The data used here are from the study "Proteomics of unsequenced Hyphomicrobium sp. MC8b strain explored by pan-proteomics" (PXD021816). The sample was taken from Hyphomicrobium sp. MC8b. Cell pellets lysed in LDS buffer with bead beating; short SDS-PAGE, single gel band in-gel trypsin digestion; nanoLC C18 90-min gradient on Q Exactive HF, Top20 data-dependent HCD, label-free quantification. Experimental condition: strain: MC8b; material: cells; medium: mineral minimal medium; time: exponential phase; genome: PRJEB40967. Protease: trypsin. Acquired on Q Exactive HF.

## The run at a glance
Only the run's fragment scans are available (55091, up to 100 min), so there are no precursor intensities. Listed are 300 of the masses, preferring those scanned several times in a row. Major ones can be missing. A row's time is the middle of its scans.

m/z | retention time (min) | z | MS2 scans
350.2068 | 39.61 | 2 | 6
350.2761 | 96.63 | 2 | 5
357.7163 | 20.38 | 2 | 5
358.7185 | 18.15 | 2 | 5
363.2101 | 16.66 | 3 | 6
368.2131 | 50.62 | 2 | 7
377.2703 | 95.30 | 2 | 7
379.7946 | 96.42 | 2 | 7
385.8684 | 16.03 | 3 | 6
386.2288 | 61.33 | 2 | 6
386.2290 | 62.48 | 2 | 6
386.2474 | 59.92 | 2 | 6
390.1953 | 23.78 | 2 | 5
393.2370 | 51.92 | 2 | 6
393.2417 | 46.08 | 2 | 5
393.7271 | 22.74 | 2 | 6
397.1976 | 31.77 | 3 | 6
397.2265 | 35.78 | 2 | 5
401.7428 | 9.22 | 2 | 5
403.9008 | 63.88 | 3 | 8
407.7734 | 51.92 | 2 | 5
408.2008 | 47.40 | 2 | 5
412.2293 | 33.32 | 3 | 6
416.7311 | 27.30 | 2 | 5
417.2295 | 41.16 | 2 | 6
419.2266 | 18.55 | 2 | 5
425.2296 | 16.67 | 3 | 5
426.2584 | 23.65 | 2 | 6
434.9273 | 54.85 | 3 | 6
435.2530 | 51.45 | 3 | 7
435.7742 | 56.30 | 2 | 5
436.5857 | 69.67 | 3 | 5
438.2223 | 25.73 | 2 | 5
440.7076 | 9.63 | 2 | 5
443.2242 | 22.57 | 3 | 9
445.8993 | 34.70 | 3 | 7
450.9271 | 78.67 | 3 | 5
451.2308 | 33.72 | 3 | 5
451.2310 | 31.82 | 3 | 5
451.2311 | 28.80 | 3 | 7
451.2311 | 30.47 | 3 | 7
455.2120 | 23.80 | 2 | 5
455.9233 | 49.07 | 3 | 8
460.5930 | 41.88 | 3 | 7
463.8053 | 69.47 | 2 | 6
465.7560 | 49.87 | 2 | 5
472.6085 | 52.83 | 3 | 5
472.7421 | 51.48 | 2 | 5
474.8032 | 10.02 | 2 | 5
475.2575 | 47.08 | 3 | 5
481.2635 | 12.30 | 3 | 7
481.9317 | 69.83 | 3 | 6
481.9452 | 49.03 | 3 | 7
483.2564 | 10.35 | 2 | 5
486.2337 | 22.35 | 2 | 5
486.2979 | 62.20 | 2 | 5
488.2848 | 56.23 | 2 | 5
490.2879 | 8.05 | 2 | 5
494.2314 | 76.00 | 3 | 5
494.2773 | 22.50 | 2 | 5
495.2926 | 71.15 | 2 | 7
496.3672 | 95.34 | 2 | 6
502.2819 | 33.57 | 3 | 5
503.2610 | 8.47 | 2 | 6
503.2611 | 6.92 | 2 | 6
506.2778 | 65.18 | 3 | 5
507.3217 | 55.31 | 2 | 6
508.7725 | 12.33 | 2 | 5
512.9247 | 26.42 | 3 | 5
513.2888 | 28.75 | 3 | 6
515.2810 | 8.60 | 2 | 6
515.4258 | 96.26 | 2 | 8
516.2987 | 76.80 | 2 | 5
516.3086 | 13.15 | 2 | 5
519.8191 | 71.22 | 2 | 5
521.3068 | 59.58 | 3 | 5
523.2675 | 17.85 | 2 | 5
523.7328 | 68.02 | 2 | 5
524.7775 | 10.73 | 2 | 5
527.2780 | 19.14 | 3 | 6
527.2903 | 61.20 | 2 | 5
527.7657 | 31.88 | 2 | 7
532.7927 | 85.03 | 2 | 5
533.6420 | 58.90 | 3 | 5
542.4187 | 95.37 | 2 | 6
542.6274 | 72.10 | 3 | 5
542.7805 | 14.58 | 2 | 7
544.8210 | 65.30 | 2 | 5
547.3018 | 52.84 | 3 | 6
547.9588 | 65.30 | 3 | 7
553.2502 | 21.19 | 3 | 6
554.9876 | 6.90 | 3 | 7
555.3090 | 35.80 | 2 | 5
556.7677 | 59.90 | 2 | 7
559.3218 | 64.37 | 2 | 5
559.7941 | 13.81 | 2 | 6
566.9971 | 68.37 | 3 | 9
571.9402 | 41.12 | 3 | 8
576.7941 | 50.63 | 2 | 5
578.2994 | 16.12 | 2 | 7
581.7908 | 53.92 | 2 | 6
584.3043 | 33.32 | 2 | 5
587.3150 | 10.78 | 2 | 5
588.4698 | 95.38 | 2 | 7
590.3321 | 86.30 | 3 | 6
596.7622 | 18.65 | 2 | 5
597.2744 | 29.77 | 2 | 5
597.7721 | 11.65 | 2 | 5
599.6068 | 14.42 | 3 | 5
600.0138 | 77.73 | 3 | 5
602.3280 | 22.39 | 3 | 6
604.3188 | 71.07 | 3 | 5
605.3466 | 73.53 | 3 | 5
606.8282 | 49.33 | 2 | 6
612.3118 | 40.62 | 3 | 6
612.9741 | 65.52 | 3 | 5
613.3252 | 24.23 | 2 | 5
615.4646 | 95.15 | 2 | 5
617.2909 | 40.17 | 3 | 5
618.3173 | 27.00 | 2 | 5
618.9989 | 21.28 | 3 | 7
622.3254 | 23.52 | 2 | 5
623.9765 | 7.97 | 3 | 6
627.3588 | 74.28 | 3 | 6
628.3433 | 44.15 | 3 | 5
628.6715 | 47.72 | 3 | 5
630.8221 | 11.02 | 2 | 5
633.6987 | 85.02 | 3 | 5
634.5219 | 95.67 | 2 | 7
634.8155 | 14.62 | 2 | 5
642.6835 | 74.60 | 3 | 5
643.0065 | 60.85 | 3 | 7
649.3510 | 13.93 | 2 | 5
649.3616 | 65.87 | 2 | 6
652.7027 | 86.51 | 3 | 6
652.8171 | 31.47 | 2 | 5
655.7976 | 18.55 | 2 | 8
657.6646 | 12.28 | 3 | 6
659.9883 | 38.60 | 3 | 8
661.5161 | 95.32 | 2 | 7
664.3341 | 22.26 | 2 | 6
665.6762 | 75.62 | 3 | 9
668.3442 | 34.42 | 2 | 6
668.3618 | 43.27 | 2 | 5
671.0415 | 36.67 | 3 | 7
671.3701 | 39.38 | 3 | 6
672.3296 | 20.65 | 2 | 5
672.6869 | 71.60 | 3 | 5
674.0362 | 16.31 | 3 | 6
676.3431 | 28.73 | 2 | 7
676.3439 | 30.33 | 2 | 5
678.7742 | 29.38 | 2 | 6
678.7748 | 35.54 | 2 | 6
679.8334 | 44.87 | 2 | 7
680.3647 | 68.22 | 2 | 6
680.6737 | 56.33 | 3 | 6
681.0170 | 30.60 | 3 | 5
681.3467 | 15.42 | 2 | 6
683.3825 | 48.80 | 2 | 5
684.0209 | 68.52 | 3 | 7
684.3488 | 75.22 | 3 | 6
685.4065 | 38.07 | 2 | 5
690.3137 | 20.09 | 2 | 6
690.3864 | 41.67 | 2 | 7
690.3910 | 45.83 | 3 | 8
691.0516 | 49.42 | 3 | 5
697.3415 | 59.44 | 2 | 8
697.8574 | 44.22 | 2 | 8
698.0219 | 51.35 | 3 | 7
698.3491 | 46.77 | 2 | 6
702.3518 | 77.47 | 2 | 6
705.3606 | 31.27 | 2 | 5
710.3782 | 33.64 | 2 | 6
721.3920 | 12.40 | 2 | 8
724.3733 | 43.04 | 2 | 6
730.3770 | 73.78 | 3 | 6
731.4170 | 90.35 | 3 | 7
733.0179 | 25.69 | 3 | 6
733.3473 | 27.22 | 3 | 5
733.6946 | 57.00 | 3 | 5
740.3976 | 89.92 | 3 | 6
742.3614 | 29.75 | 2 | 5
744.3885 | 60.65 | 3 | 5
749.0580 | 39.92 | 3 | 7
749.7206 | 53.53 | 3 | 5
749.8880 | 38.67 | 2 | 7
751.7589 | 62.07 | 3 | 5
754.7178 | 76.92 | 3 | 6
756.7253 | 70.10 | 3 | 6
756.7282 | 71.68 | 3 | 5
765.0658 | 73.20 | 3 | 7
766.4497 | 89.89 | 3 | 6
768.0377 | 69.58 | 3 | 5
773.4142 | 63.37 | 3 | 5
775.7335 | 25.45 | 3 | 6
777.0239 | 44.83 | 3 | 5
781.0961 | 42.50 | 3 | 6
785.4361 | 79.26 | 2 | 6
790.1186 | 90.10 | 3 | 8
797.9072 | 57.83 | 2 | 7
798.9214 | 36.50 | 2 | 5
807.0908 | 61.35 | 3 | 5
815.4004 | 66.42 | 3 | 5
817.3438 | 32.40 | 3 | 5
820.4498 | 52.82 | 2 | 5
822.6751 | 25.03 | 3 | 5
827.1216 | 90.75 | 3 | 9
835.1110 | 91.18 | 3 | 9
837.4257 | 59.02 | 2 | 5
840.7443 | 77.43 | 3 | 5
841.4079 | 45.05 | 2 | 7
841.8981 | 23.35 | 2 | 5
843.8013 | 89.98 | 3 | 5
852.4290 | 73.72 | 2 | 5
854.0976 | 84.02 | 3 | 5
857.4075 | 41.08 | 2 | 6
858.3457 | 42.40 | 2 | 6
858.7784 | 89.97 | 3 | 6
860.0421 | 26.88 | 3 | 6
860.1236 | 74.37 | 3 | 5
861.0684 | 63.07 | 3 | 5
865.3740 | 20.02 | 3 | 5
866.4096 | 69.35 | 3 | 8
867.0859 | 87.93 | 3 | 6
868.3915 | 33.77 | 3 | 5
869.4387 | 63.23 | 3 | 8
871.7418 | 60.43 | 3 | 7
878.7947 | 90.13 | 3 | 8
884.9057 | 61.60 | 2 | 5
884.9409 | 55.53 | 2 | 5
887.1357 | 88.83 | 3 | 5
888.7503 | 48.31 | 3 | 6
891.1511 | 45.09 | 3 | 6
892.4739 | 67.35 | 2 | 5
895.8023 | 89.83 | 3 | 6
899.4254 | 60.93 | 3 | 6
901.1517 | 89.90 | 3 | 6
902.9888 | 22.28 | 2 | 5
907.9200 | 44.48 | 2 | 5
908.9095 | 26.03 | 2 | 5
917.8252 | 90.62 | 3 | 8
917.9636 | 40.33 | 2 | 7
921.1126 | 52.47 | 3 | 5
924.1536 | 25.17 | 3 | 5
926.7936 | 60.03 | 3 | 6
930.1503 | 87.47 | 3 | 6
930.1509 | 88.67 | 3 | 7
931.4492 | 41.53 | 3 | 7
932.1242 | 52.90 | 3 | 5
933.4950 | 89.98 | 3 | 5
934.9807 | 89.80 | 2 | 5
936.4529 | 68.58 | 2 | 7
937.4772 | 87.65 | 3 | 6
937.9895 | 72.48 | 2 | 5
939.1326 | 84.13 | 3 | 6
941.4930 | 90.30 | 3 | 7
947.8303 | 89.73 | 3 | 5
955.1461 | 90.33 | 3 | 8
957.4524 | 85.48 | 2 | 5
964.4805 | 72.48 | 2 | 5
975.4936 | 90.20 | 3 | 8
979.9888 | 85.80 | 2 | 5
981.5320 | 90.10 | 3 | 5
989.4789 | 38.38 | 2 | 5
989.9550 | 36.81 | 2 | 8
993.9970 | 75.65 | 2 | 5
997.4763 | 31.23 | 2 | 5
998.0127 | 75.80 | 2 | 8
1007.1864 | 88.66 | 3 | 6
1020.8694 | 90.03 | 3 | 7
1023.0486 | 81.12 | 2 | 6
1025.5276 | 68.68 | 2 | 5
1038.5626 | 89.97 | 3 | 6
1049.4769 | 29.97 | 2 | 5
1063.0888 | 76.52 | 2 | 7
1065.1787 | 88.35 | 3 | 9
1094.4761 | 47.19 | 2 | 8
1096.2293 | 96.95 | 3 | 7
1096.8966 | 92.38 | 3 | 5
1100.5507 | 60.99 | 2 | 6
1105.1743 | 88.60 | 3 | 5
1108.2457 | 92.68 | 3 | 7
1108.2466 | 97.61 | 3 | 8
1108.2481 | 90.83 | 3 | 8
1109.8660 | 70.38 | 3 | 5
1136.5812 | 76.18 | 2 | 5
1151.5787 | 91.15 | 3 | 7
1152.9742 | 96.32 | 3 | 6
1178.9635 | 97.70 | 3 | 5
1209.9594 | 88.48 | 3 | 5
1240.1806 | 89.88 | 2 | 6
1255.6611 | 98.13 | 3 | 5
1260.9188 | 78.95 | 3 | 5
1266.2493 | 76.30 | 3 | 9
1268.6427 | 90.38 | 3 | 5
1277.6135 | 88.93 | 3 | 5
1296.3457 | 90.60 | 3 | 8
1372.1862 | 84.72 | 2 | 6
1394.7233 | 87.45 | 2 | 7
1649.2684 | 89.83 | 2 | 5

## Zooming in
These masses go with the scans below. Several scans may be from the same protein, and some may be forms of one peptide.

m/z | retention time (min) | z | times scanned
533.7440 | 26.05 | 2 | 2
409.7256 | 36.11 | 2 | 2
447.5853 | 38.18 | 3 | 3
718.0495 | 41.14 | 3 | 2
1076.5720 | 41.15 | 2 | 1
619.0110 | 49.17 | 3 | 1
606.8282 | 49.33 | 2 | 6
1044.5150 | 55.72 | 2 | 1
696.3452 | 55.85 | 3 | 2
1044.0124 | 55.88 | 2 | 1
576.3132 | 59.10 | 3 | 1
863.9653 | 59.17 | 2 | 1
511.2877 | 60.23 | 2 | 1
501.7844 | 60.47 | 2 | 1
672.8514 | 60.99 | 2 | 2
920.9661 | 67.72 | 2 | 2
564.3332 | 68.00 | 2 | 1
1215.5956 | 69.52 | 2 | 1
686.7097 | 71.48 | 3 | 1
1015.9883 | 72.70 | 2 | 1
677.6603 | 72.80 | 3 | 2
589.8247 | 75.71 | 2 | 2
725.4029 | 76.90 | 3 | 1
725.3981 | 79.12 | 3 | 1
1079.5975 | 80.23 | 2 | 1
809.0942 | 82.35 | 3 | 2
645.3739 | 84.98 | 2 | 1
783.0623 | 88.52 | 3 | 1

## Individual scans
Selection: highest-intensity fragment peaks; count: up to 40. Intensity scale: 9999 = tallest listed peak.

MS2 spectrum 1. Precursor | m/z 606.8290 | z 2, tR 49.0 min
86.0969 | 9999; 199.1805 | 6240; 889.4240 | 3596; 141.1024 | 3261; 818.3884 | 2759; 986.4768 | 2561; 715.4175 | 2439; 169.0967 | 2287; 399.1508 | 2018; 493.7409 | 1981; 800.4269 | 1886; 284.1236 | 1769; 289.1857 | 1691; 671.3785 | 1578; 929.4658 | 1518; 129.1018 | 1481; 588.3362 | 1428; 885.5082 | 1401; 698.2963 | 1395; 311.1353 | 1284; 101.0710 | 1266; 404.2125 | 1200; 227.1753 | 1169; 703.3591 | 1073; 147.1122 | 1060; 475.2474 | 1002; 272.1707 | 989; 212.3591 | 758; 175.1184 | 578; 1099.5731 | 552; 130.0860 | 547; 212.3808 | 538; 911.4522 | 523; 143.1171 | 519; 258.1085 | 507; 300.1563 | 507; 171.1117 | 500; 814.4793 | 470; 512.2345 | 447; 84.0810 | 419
Assignment: IIPADDLADAAK [confident, 99%]
Assignments:
ion	m/z
immonium K-NH3	84.0810
immonium L/I	86.0969
y1-H2O	129.1018
y1-NH3	130.0860
internal-PA-CO	141.1024
y1	147.1122
internal-PA	169.0967
a2	199.1805
b2	227.1753
internal-ADA	258.1085
internal-PAD	284.1236
y3	289.1857
internal-DLA	300.1563
internal-PADD	399.1508
y4	404.2125
y5	475.2474
y10^2	493.7409
internal-PADDL	512.2345
y6	588.3362
y7	703.3591
y8	818.3884
y9	889.4240
y10	986.4768

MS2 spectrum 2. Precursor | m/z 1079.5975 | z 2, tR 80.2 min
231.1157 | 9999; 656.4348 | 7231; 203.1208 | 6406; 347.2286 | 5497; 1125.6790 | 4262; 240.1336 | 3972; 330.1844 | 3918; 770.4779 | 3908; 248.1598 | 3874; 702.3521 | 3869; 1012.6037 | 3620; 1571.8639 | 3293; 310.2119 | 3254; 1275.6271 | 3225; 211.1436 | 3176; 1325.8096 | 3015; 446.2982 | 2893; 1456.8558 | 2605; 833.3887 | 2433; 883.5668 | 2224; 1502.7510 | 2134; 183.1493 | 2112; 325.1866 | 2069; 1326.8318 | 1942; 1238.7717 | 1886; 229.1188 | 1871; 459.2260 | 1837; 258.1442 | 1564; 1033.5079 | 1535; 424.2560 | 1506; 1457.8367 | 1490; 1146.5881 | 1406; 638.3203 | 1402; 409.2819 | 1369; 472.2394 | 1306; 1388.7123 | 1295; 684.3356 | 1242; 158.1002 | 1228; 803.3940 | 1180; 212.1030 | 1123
Assignment: MVVEKDMSLLEINPLVVTK [confident, 99%]
Assignments:
ion	m/z
internal-PL-CO	183.1493
a2	203.1208
internal-PL	211.1436
internal-NP	212.1030
internal-VE	229.1188
b2	231.1157
internal-EK-H2O	240.1336
y2	248.1598
internal-EK	258.1442
internal-PLV	310.2119
internal-INP	325.1866
b3	330.1844
y3	347.2286
internal-PLVV	409.2819
internal-NPLV	424.2560
y4	446.2982
b4	459.2260
internal-VEKD	472.2394
b11^2	638.3203
y6	656.4348
b6-H2O	684.3356
b6	702.3521
y7	770.4779
b7	833.3887
y8	883.5668
y9	1012.6037
b9	1033.5079
y10	1125.6790
b10	1146.5881
y11	1238.7717
b11	1275.6271
y12	1325.8096
b12	1388.7123
y13	1456.8558
b13	1502.7510
y14	1571.8639

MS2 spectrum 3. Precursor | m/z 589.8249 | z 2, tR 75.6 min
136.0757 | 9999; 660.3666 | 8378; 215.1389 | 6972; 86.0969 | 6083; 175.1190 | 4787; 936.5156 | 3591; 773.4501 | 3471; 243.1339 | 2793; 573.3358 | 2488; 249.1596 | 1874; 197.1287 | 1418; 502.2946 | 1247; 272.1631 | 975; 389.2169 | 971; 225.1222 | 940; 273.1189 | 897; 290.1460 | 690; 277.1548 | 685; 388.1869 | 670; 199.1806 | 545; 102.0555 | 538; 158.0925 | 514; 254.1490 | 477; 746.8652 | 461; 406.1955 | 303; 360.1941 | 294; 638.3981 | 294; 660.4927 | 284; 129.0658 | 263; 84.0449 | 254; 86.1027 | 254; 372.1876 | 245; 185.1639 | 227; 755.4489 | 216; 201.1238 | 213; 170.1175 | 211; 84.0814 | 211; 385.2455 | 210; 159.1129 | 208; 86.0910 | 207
Assignment: ELYLSALVDR [confident, 99%]
Assignments:
ion	m/z
immonium E-H2O	84.0449
immonium L/I	86.0969
a1	102.0555
immonium Y	136.0757
y1-NH3	158.0925
y1	175.1190
internal-LS	201.1238
a2	215.1389
b2-H2O	225.1222
b2	243.1339
internal-LY-CO	249.1596
internal-LSA-H2O	254.1490
internal-LSA	272.1631
y2-NH3	273.1189
internal-LY	277.1548
y2	290.1460
y3-NH3	372.1876
internal-LSAL	385.2455
b3-H2O	388.1869
y3	389.2169
b3	406.1955
y4	502.2946
y5	573.3358
y6	660.3666
y7	773.4501
y8	936.5156

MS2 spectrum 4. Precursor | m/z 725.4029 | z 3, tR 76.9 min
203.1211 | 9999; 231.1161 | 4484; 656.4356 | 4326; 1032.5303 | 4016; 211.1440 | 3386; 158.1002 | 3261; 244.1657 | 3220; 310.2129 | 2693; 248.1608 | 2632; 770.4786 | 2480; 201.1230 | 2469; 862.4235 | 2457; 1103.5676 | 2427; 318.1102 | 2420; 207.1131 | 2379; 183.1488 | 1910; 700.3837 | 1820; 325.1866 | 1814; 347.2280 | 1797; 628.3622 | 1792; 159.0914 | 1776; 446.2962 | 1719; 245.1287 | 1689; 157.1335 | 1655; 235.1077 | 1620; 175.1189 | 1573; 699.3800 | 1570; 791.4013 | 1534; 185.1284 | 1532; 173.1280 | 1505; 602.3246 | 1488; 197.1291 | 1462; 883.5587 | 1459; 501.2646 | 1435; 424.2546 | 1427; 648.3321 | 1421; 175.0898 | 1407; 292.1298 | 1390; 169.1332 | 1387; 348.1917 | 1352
Against scan 2, this peptide measures about 16.01 Da heavier. The peaks in common include scan 2's b2, y2, y3, y4, y6, y7 and y8.
Assignment: MVVEKDM(+15.99)SLLEINPLVVTK [probable, 90%]
Assignments:
ion	m/z
a2	203.1211
b2	231.1161
y2	248.1608
internal-PLV	310.2129
internal-INP	325.1866
y3	347.2280
internal-NPLV	424.2546
y4	446.2962
y6	656.4356
y7	770.4786
y8	883.5587
Further peaks fit a co-eluting peptide: LAYAGLDVFAGEPK [z=2] - b2 185.1284, y2 244.1657, b3 348.1917, y5 501.2646, y6 648.3321, y10 1032.5303, y11 1103.5676

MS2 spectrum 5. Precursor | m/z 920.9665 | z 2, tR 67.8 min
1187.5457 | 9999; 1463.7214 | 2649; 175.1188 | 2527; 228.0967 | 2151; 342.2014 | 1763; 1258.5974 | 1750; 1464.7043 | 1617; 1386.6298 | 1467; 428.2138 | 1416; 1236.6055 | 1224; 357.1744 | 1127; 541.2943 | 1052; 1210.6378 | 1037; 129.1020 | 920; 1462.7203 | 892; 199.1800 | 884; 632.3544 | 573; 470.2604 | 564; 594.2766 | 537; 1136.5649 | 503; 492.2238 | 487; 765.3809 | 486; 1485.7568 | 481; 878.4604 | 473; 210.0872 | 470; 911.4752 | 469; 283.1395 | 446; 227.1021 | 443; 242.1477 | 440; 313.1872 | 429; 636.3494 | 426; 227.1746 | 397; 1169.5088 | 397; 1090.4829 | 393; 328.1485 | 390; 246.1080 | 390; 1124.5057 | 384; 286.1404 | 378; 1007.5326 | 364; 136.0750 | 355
Assignment: IIDLGAAPGGWSQEAAER [probable, 90%]
Assignments:
ion	m/z
y1	175.1188
a2	199.1800
b2	227.1746
internal-LGA	242.1477
internal-APGG	283.1395
internal-DLG	286.1404
internal-LGAA	313.1872
b3	342.2014
internal-DLGA	357.1744
y11^2	594.2766
y10	1090.4829
y11	1187.5457
y12	1258.5974
y14	1386.6298

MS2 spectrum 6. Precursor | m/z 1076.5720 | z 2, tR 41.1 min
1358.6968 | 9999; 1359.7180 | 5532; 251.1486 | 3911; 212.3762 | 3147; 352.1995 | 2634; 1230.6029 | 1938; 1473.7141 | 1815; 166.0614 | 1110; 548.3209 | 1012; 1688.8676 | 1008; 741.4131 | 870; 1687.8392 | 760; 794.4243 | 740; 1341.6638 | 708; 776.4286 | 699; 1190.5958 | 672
Assignment: IHTLTIDPATGYQPFHGRK [probable, 90%]
Assignments:
ion	m/z
b2	251.1486
b3	352.1995
b5-H2O	548.3209
y6	741.4131
b7-H2O	776.4286
b7	794.4243
y10	1190.5958
y12-NH3	1341.6638
y12	1358.6968
y13	1473.7141
y15	1687.8392

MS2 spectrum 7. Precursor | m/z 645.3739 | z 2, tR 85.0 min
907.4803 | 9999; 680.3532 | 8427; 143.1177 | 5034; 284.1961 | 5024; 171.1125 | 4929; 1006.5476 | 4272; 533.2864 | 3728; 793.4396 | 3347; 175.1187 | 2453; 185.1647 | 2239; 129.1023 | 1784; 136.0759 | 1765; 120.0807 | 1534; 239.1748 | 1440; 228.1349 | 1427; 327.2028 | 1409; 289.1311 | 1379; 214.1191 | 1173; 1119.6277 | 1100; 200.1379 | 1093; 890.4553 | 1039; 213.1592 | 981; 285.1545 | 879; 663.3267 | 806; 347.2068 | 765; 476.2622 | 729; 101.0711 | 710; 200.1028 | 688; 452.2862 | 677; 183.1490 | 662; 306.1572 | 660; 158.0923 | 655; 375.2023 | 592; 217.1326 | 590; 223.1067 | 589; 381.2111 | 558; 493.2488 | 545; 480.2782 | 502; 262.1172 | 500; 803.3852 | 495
Assignment: GILVNIFGGIMR [confident, 99%]
Assignments:
ion	m/z
immonium F	120.0807
a2	143.1177
y1-NH3	158.0923
b2	171.1125
y1	175.1187
internal-LV-CO	185.1647
internal-NI-CO	200.1379
internal-LV	213.1592
internal-VN	214.1191
internal-NI	228.1349
internal-FGG	262.1172
b3	284.1961
y2-NH3	289.1311
y2	306.1572
internal-LVN	327.2028
internal-NIF	375.2023
y4	476.2622
b5-NH3	480.2782
y5	533.2864
y6-NH3	663.3267
y6	680.3532
y7	793.4396
y8-NH3	890.4553
y8	907.4803
y9	1006.5476
y10	1119.6277

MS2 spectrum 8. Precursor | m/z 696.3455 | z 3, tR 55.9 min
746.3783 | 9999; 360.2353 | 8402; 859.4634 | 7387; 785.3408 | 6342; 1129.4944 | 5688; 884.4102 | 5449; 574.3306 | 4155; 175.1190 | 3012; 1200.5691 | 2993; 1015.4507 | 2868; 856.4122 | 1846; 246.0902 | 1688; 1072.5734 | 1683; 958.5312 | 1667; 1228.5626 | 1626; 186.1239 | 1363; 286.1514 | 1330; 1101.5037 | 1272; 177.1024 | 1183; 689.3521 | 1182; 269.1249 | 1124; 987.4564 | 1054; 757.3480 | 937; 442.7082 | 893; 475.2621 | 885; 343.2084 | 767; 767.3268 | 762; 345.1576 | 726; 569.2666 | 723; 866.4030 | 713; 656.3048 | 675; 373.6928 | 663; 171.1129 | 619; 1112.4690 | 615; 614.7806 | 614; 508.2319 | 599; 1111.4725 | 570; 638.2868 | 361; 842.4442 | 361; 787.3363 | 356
Assignment: ERPGESEVMNVIGDVDGKR [confident, 99%]
Assignments:
ion	m/z
internal-IG	171.1129
y1	175.1190
internal-GK	186.1239
internal-MN	246.0902
b2-NH3	269.1249
b2	286.1514
y3-NH3	343.2084
internal-VMN	345.1576
y3	360.2353
y7^2	373.6928
b8^2	442.7082
y4	475.2621
b9^2	508.2319
b5	569.2666
y5	574.3306
b11^2	614.7806
b6-H2O	638.2868
b6	656.3048
y6	689.3521
y7	746.3783
b14^2	757.3480
b7-H2O	767.3268
b7	785.3408
y8-NH3	842.4442
a8	856.4122
y8	859.4634
b8-H2O	866.4030
b8	884.4102
y9	958.5312
a9	987.4564
b9	1015.4507
y10	1072.5734
a10	1101.5037
b10-NH3	1112.4690
b10	1129.4944
a11	1200.5691
b11	1228.5626

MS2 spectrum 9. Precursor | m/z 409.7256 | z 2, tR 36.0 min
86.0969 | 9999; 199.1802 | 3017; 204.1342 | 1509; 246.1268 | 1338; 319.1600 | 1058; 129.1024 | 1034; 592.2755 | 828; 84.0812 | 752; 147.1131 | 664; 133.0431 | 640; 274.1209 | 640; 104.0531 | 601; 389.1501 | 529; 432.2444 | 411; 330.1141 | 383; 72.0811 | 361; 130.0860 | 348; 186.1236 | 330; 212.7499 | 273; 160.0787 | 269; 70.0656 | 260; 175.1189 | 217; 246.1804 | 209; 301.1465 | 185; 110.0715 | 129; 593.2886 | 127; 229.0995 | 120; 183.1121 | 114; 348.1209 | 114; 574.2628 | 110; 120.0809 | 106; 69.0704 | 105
Assignment: LIC(+57.02)LDGK [confident, 99%]
Assignments:
ion	m/z
immonium K-NH3	84.0812
immonium L/I	86.0969
y1-H2O	129.1024
y1-NH3	130.0860
immonium C(cam)	133.0431
y1	147.1131
y2-H2O	186.1236
a2	199.1802
y2	204.1342
internal-IC(+57.02)-CO	246.1268
internal-IC(+57.02)	274.1209
y3-H2O	301.1465
y3	319.1600
internal-C(+57.02)LD	389.1501
y4	432.2444
y5-H2O	574.2628
y5	592.2755

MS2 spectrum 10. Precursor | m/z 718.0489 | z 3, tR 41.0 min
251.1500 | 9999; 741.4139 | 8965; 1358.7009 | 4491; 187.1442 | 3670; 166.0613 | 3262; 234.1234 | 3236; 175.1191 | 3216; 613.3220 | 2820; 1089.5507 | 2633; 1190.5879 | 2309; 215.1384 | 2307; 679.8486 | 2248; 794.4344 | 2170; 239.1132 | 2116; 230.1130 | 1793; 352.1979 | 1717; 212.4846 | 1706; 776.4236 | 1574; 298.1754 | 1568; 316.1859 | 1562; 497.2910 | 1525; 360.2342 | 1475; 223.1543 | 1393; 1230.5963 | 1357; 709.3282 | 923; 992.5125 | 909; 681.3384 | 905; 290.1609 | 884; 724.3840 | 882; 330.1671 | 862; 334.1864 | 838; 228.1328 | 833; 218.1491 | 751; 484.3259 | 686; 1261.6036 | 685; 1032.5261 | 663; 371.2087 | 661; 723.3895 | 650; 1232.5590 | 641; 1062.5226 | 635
The same neutral mass as scan 6, in a different charge state and at about the same time. Recurring here: that scan's b2, b3, b7, y6, y10 and y12.
Assignment: IHTLTIDPATGYQPFHGRK [confident, 99%]
Assignments:
ion	m/z
internal-TL-CO	187.1442
internal-TL	215.1384
a2	223.1543
internal-ATG	230.1130
internal-HT	239.1132
b2	251.1500
internal-TLT-H2O	298.1754
internal-TLT	316.1859
b3-H2O	334.1864
b3	352.1979
y3	360.2342
y6^2	371.2087
y4	497.2910
y12^2	679.8486
y6-NH3	724.3840
y6	741.4139
b7-H2O	776.4236
b7	794.4344
y8	1032.5261
y9	1089.5507
y10	1190.5879
y12	1358.7009

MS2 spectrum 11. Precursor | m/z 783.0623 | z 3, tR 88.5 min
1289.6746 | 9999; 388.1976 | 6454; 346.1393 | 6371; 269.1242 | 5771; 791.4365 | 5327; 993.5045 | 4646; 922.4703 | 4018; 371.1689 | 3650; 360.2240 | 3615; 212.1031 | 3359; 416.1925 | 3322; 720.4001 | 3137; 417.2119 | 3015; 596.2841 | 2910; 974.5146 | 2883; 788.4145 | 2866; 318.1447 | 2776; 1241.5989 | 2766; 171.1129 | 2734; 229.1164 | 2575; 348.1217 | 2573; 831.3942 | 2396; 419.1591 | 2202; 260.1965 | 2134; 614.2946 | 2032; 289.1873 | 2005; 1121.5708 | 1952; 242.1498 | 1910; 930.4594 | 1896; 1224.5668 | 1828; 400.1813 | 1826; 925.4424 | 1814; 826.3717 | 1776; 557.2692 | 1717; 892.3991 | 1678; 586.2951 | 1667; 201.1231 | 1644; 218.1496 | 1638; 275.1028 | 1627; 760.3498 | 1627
Assignment: LDGNIGC(+57.02)LVNGAGLAMATMDIIK [probable, 90%]
Assignments:
ion	m/z
a2	201.1231
b2	229.1164
internal-AGL	242.1498
y2	260.1965
internal-TMD	348.1217
b4	400.1813
internal-ATMD	419.1591
y6	720.4001
y7	791.4365
b8-NH3	826.3717
y8	922.4703
b9-NH3	925.4424
y19^2	974.5146
y9	993.5045
b13-NH3	1224.5668
b13	1241.5989

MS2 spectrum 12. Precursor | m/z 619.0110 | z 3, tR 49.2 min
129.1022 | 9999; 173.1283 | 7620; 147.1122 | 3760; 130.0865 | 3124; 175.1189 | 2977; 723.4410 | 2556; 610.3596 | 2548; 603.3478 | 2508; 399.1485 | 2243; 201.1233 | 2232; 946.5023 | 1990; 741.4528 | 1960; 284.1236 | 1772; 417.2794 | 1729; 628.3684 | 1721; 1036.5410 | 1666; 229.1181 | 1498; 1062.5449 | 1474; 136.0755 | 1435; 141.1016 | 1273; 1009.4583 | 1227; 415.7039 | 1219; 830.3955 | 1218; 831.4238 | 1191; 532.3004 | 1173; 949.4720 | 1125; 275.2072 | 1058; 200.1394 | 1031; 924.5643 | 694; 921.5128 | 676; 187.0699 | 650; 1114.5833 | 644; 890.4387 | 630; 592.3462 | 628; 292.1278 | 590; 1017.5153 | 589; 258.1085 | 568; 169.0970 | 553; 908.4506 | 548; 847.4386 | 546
Assignment: ESGLKIIPADDLADAAKK [confident, 99%]
Assignments:
ion	m/z
y1-H2O	129.1022
y1-NH3	130.0865
y1	147.1122
internal-ADA	258.1085
y2	275.2072
internal-PAD	284.1236
internal-PADD	399.1485
y4	417.2794
y5	532.3004
y6	603.3478
b6-H2O	610.3596
b6	628.3684
b7-H2O	723.4410
b7	741.4528
y9	946.5023
y10	1017.5153
y11	1114.5833

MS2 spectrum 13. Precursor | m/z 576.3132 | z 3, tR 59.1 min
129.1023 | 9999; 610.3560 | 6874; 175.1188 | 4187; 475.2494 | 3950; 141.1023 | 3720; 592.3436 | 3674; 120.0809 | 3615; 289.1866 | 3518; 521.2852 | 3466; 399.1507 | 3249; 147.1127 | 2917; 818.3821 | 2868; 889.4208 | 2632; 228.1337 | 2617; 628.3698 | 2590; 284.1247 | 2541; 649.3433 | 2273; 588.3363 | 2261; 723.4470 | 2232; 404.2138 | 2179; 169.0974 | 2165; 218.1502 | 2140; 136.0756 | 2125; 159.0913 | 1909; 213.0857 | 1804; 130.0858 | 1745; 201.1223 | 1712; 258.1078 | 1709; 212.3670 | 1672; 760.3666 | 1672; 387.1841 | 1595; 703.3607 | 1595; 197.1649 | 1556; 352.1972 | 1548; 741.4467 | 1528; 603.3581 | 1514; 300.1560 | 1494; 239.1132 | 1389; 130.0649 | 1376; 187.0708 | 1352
Compared with scan 12, this peptide measures about 128.09 Da lighter. Recurring here: that scan's b6, b7 and y1. Shifted by that mass: that scan's y4 to 289.1866 (y3 here), y5 to 404.2138 (y4 here), y6 to 475.2494 (y5 here), y10 to 889.4208 (y9 here).
Assignment: ESGLKIIPADDLADAAK [confident, 99%]
Assignments:
ion	m/z
y1-H2O	129.1023
y1-NH3	130.0858
internal-PA-CO	141.1023
y1	147.1127
internal-PA	169.0974
internal-AD	187.0708
y2-NH3	201.1223
y2	218.1502
internal-ADA	258.1078
internal-PAD	284.1247
y3	289.1866
internal-DLA	300.1560
b4	387.1841
internal-PADD	399.1507
y4	404.2138
y5	475.2494
y6	588.3363
b6-H2O	610.3560
b6	628.3698
y7	703.3607
b7-H2O	723.4470
b7	741.4467
y8	818.3821
y9	889.4208

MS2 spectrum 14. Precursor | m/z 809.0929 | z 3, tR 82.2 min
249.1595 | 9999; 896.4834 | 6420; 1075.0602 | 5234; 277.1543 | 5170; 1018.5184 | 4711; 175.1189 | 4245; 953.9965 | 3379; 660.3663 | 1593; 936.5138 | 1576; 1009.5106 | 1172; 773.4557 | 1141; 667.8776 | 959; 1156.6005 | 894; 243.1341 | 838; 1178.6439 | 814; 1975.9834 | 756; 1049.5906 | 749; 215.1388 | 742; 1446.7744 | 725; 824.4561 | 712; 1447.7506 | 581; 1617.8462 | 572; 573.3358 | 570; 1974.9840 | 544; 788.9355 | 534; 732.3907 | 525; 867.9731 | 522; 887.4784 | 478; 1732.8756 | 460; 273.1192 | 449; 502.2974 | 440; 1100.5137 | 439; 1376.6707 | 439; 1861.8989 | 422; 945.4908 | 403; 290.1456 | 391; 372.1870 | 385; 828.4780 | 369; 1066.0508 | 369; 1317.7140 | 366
Compared with scan 3, the neutral mass is about 1246.62 Da heavier. Recurring here: scan 3's y1, y2, y4, y5, y6, y7 and y8.
Assignment: LYIEDGSAIERELYLSALVDR [confident, 99%]
Assignments:
ion	m/z
y1	175.1189
internal-IE-CO	215.1388
internal-IE	243.1341
a2	249.1595
y2-NH3	273.1192
b2	277.1543
y2	290.1456
y3-NH3	372.1870
y4	502.2974
y5	573.3358
y6	660.3663
y11^2	667.8776
y12^2	732.3907
y7	773.4557
y13^2	788.9355
y14^2	824.4561
y15^2	867.9731
y16-H2O^2	887.4784
y16^2	896.4834
y8	936.5138
y17-NH3^2	945.4908
y17^2	953.9965
y18-H2O^2	1009.5106
y18^2	1018.5184
y9	1049.5906
y19-H2O^2	1066.0508
y19^2	1075.0602
y20^2	1156.6005
y10	1178.6439
y11-NH3	1317.7140
b12	1376.6707

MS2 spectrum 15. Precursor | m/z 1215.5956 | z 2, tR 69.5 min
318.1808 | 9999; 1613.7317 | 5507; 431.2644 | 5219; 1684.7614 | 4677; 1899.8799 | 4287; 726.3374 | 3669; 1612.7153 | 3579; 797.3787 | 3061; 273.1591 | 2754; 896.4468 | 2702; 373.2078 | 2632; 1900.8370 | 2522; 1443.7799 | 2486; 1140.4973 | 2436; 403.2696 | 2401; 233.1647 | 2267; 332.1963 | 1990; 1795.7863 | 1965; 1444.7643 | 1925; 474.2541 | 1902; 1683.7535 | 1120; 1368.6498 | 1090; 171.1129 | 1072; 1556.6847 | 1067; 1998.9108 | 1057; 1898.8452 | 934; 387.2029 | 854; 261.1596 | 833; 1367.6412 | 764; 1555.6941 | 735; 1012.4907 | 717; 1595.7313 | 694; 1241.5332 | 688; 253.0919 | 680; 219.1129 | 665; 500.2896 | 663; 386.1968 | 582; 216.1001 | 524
Assignment: VAFIVSEAGGMNIEDVAHDTPEK at M+1 [confident, 99%]
Assignments:
ion	m/z
b2	171.1129
internal-AF	219.1129
internal-FI-CO	233.1647
internal-HD	253.0919
internal-FI	261.1596
b3	318.1808
internal-AFI	332.1963
y3	373.2078
a4	403.2696
b4	431.2644
y4	474.2541
y6	726.3374
y7	797.3787
y8	896.4468
y12	1367.6412
y12 isotope	1368.6498
y14	1555.6941
y14 isotope	1556.6847
y15	1612.7153
y15 isotope	1613.7317
y16	1683.7535
y16 isotope	1684.7614
y17-NH3	1795.7863
y19	1998.9108

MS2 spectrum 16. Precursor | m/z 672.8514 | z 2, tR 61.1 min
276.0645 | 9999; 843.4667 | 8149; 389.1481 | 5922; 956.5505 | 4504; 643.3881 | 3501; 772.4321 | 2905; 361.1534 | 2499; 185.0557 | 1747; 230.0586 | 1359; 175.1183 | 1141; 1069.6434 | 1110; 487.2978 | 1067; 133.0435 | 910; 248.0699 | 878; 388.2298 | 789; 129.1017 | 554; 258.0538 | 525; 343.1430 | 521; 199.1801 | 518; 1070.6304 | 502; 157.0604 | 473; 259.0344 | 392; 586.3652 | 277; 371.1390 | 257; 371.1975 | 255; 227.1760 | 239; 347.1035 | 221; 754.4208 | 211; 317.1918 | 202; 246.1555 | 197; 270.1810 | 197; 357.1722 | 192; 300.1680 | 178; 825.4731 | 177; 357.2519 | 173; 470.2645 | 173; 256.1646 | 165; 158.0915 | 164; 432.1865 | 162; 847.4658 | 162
Assignment: C(+57.02)DIIAEGVVAAAR [confident, 99%]
Assignments:
ion	m/z
a1	133.0435
y1-NH3	158.0915
y1	175.1183
internal-II-CO	199.1801
internal-II	227.1760
y2	246.1555
a2	248.0699
internal-GVV	256.1646
b2-H2O	258.0538
internal-VVA	270.1810
b2	276.0645
y3-NH3	300.1680
y3	317.1918
a3	361.1534
b3-H2O	371.1390
y4	388.2298
b3	389.1481
y5	487.2978
y6	586.3652
y7	643.3881
y8-H2O	754.4208
y8	772.4321
y9	843.4667
y10	956.5505
y11	1069.6434

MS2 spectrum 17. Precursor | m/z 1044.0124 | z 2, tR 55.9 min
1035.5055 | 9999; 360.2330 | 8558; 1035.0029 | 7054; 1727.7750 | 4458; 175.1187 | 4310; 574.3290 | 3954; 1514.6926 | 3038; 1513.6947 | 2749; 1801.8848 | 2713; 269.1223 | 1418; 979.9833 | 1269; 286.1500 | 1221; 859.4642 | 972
The same neutral mass as scan 8, in a different charge state and at about the same time. Recurring here: that scan's b2, y1, y3, y5 and y8.
Assignment: ERPGESEVMNVIGDVDGKR [probable, 90%]
Assignments:
ion	m/z
y1	175.1187
b2-NH3	269.1223
b2	286.1500
y3	360.2330
y5	574.3290
y8	859.4642
precursor-H2O^2	1035.0029
precursor-NH3^2	1035.5055
b14	1513.6947
b14 isotope	1514.6926
b16	1727.7750
y17	1801.8848

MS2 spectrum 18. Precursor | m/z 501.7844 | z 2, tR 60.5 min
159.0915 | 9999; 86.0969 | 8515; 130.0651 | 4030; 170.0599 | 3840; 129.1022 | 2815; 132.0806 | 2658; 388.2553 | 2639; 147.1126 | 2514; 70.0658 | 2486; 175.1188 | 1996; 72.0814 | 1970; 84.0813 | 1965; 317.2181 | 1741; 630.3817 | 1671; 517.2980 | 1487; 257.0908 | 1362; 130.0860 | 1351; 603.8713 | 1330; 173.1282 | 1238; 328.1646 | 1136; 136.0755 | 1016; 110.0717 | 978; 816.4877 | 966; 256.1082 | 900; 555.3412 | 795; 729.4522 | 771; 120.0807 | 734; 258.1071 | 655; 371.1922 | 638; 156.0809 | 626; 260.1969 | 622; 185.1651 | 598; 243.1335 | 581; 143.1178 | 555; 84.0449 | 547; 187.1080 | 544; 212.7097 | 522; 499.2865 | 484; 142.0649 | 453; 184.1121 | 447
Assignment: WSVIEAGLK [confident, 99%]
Assignments:
ion	m/z
immonium V	72.0814
immonium E-H2O	84.0449
immonium K-NH3	84.0813
immonium L/I	86.0969
y1-H2O	129.1022
y1-NH3	130.0860
y1	147.1126
immonium W	159.0915
internal-SV	187.1080
internal-IE	243.1335
b2-H2O	256.1082
internal-EAG	258.1071
y2	260.1969
y3	317.2181
internal-IEAG	371.1922
y4	388.2553
y5-H2O	499.2865
y5	517.2980
y6	630.3817
y7	729.4522
y8	816.4877

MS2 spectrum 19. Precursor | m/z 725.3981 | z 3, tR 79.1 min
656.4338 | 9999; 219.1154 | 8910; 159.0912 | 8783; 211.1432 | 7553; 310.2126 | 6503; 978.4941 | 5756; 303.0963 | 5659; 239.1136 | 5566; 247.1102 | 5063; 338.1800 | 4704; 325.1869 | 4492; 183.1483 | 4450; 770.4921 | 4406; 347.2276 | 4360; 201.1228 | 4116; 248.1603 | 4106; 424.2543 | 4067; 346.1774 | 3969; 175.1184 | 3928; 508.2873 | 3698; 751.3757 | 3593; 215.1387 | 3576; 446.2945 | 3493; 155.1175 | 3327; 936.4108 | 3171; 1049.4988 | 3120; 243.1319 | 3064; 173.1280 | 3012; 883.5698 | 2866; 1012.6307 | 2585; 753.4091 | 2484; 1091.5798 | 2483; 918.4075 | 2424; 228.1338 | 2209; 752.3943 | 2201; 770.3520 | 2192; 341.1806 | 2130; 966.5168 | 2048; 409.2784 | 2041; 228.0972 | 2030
The same precursor as scan 4, but 2 min later. A modification may sit on another residue here, which would move the fragments between the two sites. The peaks in common include that scan's y2, y3, y4, y6 and y8.
Assignment: M(+15.99)VVEKDMSLLEINPLVVTK [confident, 99%]
Assignments:
ion	m/z
y4-NH3^2	215.1387
a2	219.1154
b2	247.1102
y2	248.1603
internal-PLV	310.2126
internal-INP	325.1869
b3	346.1774
y3	347.2276
internal-PLVV	409.2784
internal-NPLV	424.2543
y4	446.2945
y6	656.4338
b13-NH3^2	751.3757
y8	883.5698
b8-H2O	918.4075
b8	936.4108
b9	1049.4988

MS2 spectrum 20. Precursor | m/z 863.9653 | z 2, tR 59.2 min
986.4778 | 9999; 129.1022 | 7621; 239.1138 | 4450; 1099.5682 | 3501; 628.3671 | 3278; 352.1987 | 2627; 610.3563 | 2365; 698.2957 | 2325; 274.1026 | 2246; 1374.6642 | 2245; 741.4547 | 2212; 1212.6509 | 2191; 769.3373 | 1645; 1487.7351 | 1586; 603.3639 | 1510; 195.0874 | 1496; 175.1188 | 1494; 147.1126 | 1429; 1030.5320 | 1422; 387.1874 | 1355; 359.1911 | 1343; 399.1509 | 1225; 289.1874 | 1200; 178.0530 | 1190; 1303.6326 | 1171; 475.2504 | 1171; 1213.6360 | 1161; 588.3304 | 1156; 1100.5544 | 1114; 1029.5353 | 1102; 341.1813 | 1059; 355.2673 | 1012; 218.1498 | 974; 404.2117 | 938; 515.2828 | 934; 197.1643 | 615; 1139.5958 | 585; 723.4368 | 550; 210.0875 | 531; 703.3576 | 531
The same neutral mass as scan 13, at another charge and at about the same time. Recurring here: scan 13's b7, y1, y2, y3, y4, y5, y6 and y7.
Assignment: ESGLKIIPADDLADAAK [confident, 99%]
Assignments:
ion	m/z
y1-H2O	129.1022
y1	147.1126
y2	218.1498
b3	274.1026
y3	289.1874
internal-LKI	355.2673
a4	359.1911
b4	387.1874
internal-PADD	399.1509
y4	404.2117
y5	475.2504
b5	515.2828
y6	588.3304
b6-H2O	610.3563
b6	628.3671
y7	703.3576
b7-H2O	723.4368
b7	741.4547
y10	986.4778
y11	1099.5682
b11	1139.5958
y12	1212.6509

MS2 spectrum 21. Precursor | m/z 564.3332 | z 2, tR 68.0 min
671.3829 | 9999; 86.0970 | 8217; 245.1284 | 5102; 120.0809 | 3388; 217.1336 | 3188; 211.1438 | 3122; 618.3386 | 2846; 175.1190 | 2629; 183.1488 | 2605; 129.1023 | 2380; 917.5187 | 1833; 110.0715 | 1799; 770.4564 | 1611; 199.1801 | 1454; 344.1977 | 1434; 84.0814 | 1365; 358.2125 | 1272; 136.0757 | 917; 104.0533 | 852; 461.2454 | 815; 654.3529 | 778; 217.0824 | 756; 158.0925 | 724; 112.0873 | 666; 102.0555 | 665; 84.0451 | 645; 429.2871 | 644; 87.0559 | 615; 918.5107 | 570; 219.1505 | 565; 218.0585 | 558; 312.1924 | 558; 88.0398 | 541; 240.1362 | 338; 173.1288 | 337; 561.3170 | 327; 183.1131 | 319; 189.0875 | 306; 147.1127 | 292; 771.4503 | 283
Assignment: LPFVPLTANR [confident, 99%]
Assignments:
ion	m/z
immonium L/I	86.0970
immonium N	87.0559
immonium R-NH3	112.0873
immonium F	120.0809
y1-NH3	158.0925
y1	175.1190
a2	183.1488
b2	211.1438
internal-PF-CO	217.1336
internal-PF	245.1284
internal-PLT	312.1924
internal-PFV	344.1977
b3	358.2125
y4	461.2454
y6-NH3	654.3529
y6	671.3829
y7	770.4564
y8	917.5187

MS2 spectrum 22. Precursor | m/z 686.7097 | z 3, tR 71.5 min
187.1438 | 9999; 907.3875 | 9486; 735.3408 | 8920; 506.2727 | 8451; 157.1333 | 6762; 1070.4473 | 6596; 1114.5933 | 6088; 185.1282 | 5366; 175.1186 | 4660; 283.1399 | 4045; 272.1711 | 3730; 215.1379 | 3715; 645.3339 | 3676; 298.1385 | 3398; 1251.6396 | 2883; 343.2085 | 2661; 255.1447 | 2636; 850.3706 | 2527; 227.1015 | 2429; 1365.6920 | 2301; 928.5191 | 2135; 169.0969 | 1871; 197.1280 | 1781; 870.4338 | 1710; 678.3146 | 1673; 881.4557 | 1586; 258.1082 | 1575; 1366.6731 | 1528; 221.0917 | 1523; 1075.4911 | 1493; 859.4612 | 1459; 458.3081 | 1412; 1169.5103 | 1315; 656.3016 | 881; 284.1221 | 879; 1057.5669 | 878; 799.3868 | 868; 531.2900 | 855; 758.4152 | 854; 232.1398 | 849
Assignment: AIIPANINHGELEPMIIGR [confident, 99%]
Assignments:
ion	m/z
a2	157.1333
y1	175.1186
b2	185.1282
y2	232.1398
internal-PAN	283.1399
y4	458.3081
y8	928.5191
y9	1057.5669
y10	1114.5933
y11	1251.6396
y12	1365.6920

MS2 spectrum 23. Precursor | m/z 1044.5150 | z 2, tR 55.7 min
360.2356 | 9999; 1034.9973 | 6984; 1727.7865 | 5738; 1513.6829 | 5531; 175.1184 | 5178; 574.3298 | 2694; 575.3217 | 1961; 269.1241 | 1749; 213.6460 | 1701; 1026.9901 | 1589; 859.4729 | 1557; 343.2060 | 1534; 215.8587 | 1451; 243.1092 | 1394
Assignment: ERPGESEVMNVIGDVDGKR at M+1 [possible, 60%]; another sequence or form [possible, 40%]
Assignments:
ion	m/z
y1	175.1184
b2-NH3	269.1241
y3-NH3	343.2060
y3	360.2356
y5	574.3298
precursor-H2O^2	1034.9973
b14	1513.6829
b16	1727.7865

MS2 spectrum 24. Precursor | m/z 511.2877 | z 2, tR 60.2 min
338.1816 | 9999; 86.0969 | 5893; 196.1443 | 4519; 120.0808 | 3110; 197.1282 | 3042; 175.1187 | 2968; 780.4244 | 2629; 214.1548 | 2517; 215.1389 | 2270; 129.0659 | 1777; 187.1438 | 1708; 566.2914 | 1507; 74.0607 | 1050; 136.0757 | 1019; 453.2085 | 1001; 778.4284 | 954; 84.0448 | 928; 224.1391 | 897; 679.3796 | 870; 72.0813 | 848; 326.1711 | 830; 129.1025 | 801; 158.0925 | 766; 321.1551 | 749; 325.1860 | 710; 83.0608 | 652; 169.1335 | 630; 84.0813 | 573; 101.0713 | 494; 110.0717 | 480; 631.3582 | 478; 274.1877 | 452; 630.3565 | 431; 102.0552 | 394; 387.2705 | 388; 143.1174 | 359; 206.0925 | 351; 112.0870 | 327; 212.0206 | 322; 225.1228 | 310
Assignment: QITLLDYR [confident, 99%]
Assignments:
ion	m/z
immonium T	74.0607
immonium Q-NH3	84.0448
immonium L/I	86.0969
a1	101.0713
immonium R-NH3	112.0870
immonium Y	136.0757
y1-NH3	158.0925
y1	175.1187
internal-IT-CO	187.1438
internal-IT-H2O	197.1282
a2	214.1548
internal-IT	215.1389
b2-H2O	224.1391
b2-NH3	225.1228
y2-NH3	321.1551
b3-H2O	325.1860
b3-NH3	326.1711
y2	338.1816
y3	453.2085
y4	566.2914
y5	679.3796
y6	780.4244

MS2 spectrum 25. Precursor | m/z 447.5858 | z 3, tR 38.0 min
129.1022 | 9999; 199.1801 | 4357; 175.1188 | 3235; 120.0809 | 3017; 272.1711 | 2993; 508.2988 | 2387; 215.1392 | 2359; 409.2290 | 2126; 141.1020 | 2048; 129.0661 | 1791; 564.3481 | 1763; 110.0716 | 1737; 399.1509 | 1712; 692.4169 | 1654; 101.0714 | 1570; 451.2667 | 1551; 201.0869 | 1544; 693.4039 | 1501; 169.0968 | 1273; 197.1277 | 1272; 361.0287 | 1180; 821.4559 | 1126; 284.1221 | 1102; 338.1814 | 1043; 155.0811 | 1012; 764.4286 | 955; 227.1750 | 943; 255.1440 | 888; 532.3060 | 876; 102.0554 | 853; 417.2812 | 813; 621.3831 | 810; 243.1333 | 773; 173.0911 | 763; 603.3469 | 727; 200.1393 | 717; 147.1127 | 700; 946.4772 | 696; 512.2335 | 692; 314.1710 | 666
Against scan 1, this peptide measures about 128.09 Da heavier. Recurring here: scan 1's b2 and y1. Shifted by that mass: that scan's y3 to 417.2812 (y4 here), y4 to 532.3060 (y5 here), y5 to 603.3469 (y6 here), y8 to 946.4772 (y9 here).
Assignment: IIPADDLADAAKK [probable, 90%]
Assignments:
ion	m/z
y1-H2O	129.1022
y1	147.1127
a2	199.1801
b2	227.1750
y4	417.2812
y5	532.3060
y6	603.3469
y9	946.4772

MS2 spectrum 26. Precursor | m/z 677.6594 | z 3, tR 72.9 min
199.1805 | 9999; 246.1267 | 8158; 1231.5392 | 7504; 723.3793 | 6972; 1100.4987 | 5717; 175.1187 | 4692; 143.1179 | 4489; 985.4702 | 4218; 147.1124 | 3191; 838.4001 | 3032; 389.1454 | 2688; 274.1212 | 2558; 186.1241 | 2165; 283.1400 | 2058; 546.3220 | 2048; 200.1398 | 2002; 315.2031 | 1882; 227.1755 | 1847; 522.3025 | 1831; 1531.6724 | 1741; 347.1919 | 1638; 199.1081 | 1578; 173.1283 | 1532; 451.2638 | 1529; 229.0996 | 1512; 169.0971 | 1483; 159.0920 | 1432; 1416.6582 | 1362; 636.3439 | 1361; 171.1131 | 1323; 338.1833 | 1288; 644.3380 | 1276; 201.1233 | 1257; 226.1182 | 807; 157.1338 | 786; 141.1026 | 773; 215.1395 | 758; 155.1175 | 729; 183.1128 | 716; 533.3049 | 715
Assignment: LIC(+57.02)LDGKMN(+0.98)FDSNALYR [confident, 99%]
Assignments:
ion	m/z
y1	175.1187
internal-GK	186.1241
a2	199.1805
b2	227.1755
internal-IC(+57.02)-CO	246.1267
internal-IC(+57.02)	274.1212
y2	338.1833
internal-C(+57.02)LD	389.1454
y3	451.2638
y4	522.3025
y5	636.3439
y6	723.3793
y7	838.4001
y8	985.4702
y9	1100.4987
y10	1231.5392
y12	1416.6582
y13	1531.6724

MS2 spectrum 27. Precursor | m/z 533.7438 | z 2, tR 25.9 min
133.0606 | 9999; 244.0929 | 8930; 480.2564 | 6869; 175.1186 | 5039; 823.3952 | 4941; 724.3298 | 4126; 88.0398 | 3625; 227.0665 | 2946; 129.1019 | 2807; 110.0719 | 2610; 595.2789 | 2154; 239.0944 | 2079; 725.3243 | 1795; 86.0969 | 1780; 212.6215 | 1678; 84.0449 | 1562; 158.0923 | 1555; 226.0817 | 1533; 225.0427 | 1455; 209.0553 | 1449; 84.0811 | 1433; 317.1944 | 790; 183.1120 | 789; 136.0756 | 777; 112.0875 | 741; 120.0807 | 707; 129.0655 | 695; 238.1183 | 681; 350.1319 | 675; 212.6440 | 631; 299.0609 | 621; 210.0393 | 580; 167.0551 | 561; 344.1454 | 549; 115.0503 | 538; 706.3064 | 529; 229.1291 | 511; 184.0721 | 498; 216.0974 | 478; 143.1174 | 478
Assignment: DQVEDYAAR [confident, 99%]
Assignments:
ion	m/z
immonium E-H2O	84.0449
a1	88.0398
immonium R-NH3	112.0875
immonium Y	136.0756
y1-NH3	158.0923
y1	175.1186
a2	216.0974
b2-H2O	226.0817
b2-NH3	227.0665
y2-NH3	229.1291
b2	244.0929
y3	317.1944
internal-VED	344.1454
internal-DYA	350.1319
y4	480.2564
y5	595.2789
y6-H2O	706.3064
y6	724.3298
y7	823.3952

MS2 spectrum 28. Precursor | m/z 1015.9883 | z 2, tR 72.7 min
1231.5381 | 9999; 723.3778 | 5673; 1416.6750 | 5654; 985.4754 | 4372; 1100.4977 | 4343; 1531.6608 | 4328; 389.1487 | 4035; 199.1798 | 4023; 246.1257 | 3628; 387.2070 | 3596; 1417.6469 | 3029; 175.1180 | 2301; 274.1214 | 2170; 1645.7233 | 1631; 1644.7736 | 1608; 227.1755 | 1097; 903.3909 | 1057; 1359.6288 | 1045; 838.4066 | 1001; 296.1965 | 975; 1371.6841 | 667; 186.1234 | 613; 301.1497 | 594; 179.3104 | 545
Same neutral mass as scan 26, at another charge and at about the same time. Recurring here: that scan's y1, y6, y7, y8, y9, y10, y12 and y13.
Assignment: LIC(+57.02)LDGKMN(+0.98)FDSNALYR [confident, 99%]
Assignments:
ion	m/z
y1	175.1180
internal-GK	186.1234
a2	199.1798
b2	227.1755
internal-IC(+57.02)-CO	246.1257
internal-IC(+57.02)	274.1214
internal-DGK	301.1497
b3	387.2070
internal-C(+57.02)LD	389.1487
y6	723.3778
y7	838.4066
y8	985.4754
y9	1100.4977
y10	1231.5381
y11	1359.6288
y12	1416.6750
y13	1531.6608
y14	1644.7736

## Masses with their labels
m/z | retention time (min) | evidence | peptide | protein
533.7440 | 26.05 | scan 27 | DQVEDYAAR | Methionine synthase (A0A1I7NWL2)
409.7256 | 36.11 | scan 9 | LIC(+57.02)LDGK | sucC
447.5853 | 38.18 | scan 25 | IIPADDLADAAKK | sucC
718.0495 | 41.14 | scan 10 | IHTLTIDPATGYQPFHGRK | sucC
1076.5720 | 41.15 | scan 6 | IHTLTIDPATGYQPFHGRK | sucC
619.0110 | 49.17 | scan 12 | ESGLKIIPADDLADAAKK | sucC
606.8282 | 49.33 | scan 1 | IIPADDLADAAK | sucC
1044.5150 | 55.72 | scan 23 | ERPGESEVMNVIGDVDGKR at M+1 (uncertain) | -
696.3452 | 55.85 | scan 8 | ERPGESEVMNVIGDVDGKR | -
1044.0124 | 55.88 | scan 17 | ERPGESEVMNVIGDVDGKR | -
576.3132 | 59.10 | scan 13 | ESGLKIIPADDLADAAK | sucC
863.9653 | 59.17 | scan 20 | ESGLKIIPADDLADAAK | sucC
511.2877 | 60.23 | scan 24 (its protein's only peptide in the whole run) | QITLLDYR | Soluble lytic murein transglycosylase (A0A1I7NRW8) (rests on one peptide)
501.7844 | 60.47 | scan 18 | WSVIEAGLK | Methionine synthase (A0A1I7NWL2)
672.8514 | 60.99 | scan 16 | C(+57.02)DIIAEGVVAAAR | sucC
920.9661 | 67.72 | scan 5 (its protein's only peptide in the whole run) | IIDLGAAPGGWSQEAAER | rlmE (rests on one peptide)
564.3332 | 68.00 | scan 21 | LPFVPLTANR | thiC
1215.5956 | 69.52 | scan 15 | VAFIVSEAGGMNIEDVAHDTPEK at M+1 | sucC
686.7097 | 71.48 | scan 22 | AIIPANINHGELEPMIIGR | thiC
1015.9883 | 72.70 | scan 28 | LIC(+57.02)LDGKMN(+0.98)FDSNALYR | sucC
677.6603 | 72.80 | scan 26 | LIC(+57.02)LDGKMN(+0.98)FDSNALYR | sucC
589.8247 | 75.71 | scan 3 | ELYLSALVDR | sucC
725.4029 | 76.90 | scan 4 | MVVEKDM(+15.99)SLLEINPLVVTK | sucC
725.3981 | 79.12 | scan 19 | M(+15.99)VVEKDMSLLEINPLVVTK | sucC
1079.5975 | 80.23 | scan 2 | MVVEKDMSLLEINPLVVTK | sucC
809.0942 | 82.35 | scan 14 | LYIEDGSAIERELYLSALVDR | a variant or close relative of sucC
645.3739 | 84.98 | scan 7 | GILVNIFGGIMR | sucC
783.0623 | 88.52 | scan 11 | LDGNIGC(+57.02)LVNGAGLAMATMDIIK | sucC

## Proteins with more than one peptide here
- Scans 1, 2, 3, 4, 6, 7, 9, 10, 11, 12, 13, 14, 15, 16, 19, 20, 25, 26 and 28: 14 peptides of Succinate--CoA ligase [ADP-forming] subunit beta (sucC, A0A1I7NSH0, Hyphomicrobium facile) or of its close relatives.
- Scans 18 and 27: 2 peptides of Methionine synthase (SAMN04488557_4054, A0A1I7NWL2, Hyphomicrobium facile). These scans cover residues 91-99 and 861-869 of its 896 residues.
- Scans 21 and 22: 2 peptides of Phosphomethylpyrimidine synthase (thiC, N0BE30, Hyphomicrobium denitrificans). These scans cover residues 269-287 and 395-404 of its 689 residues.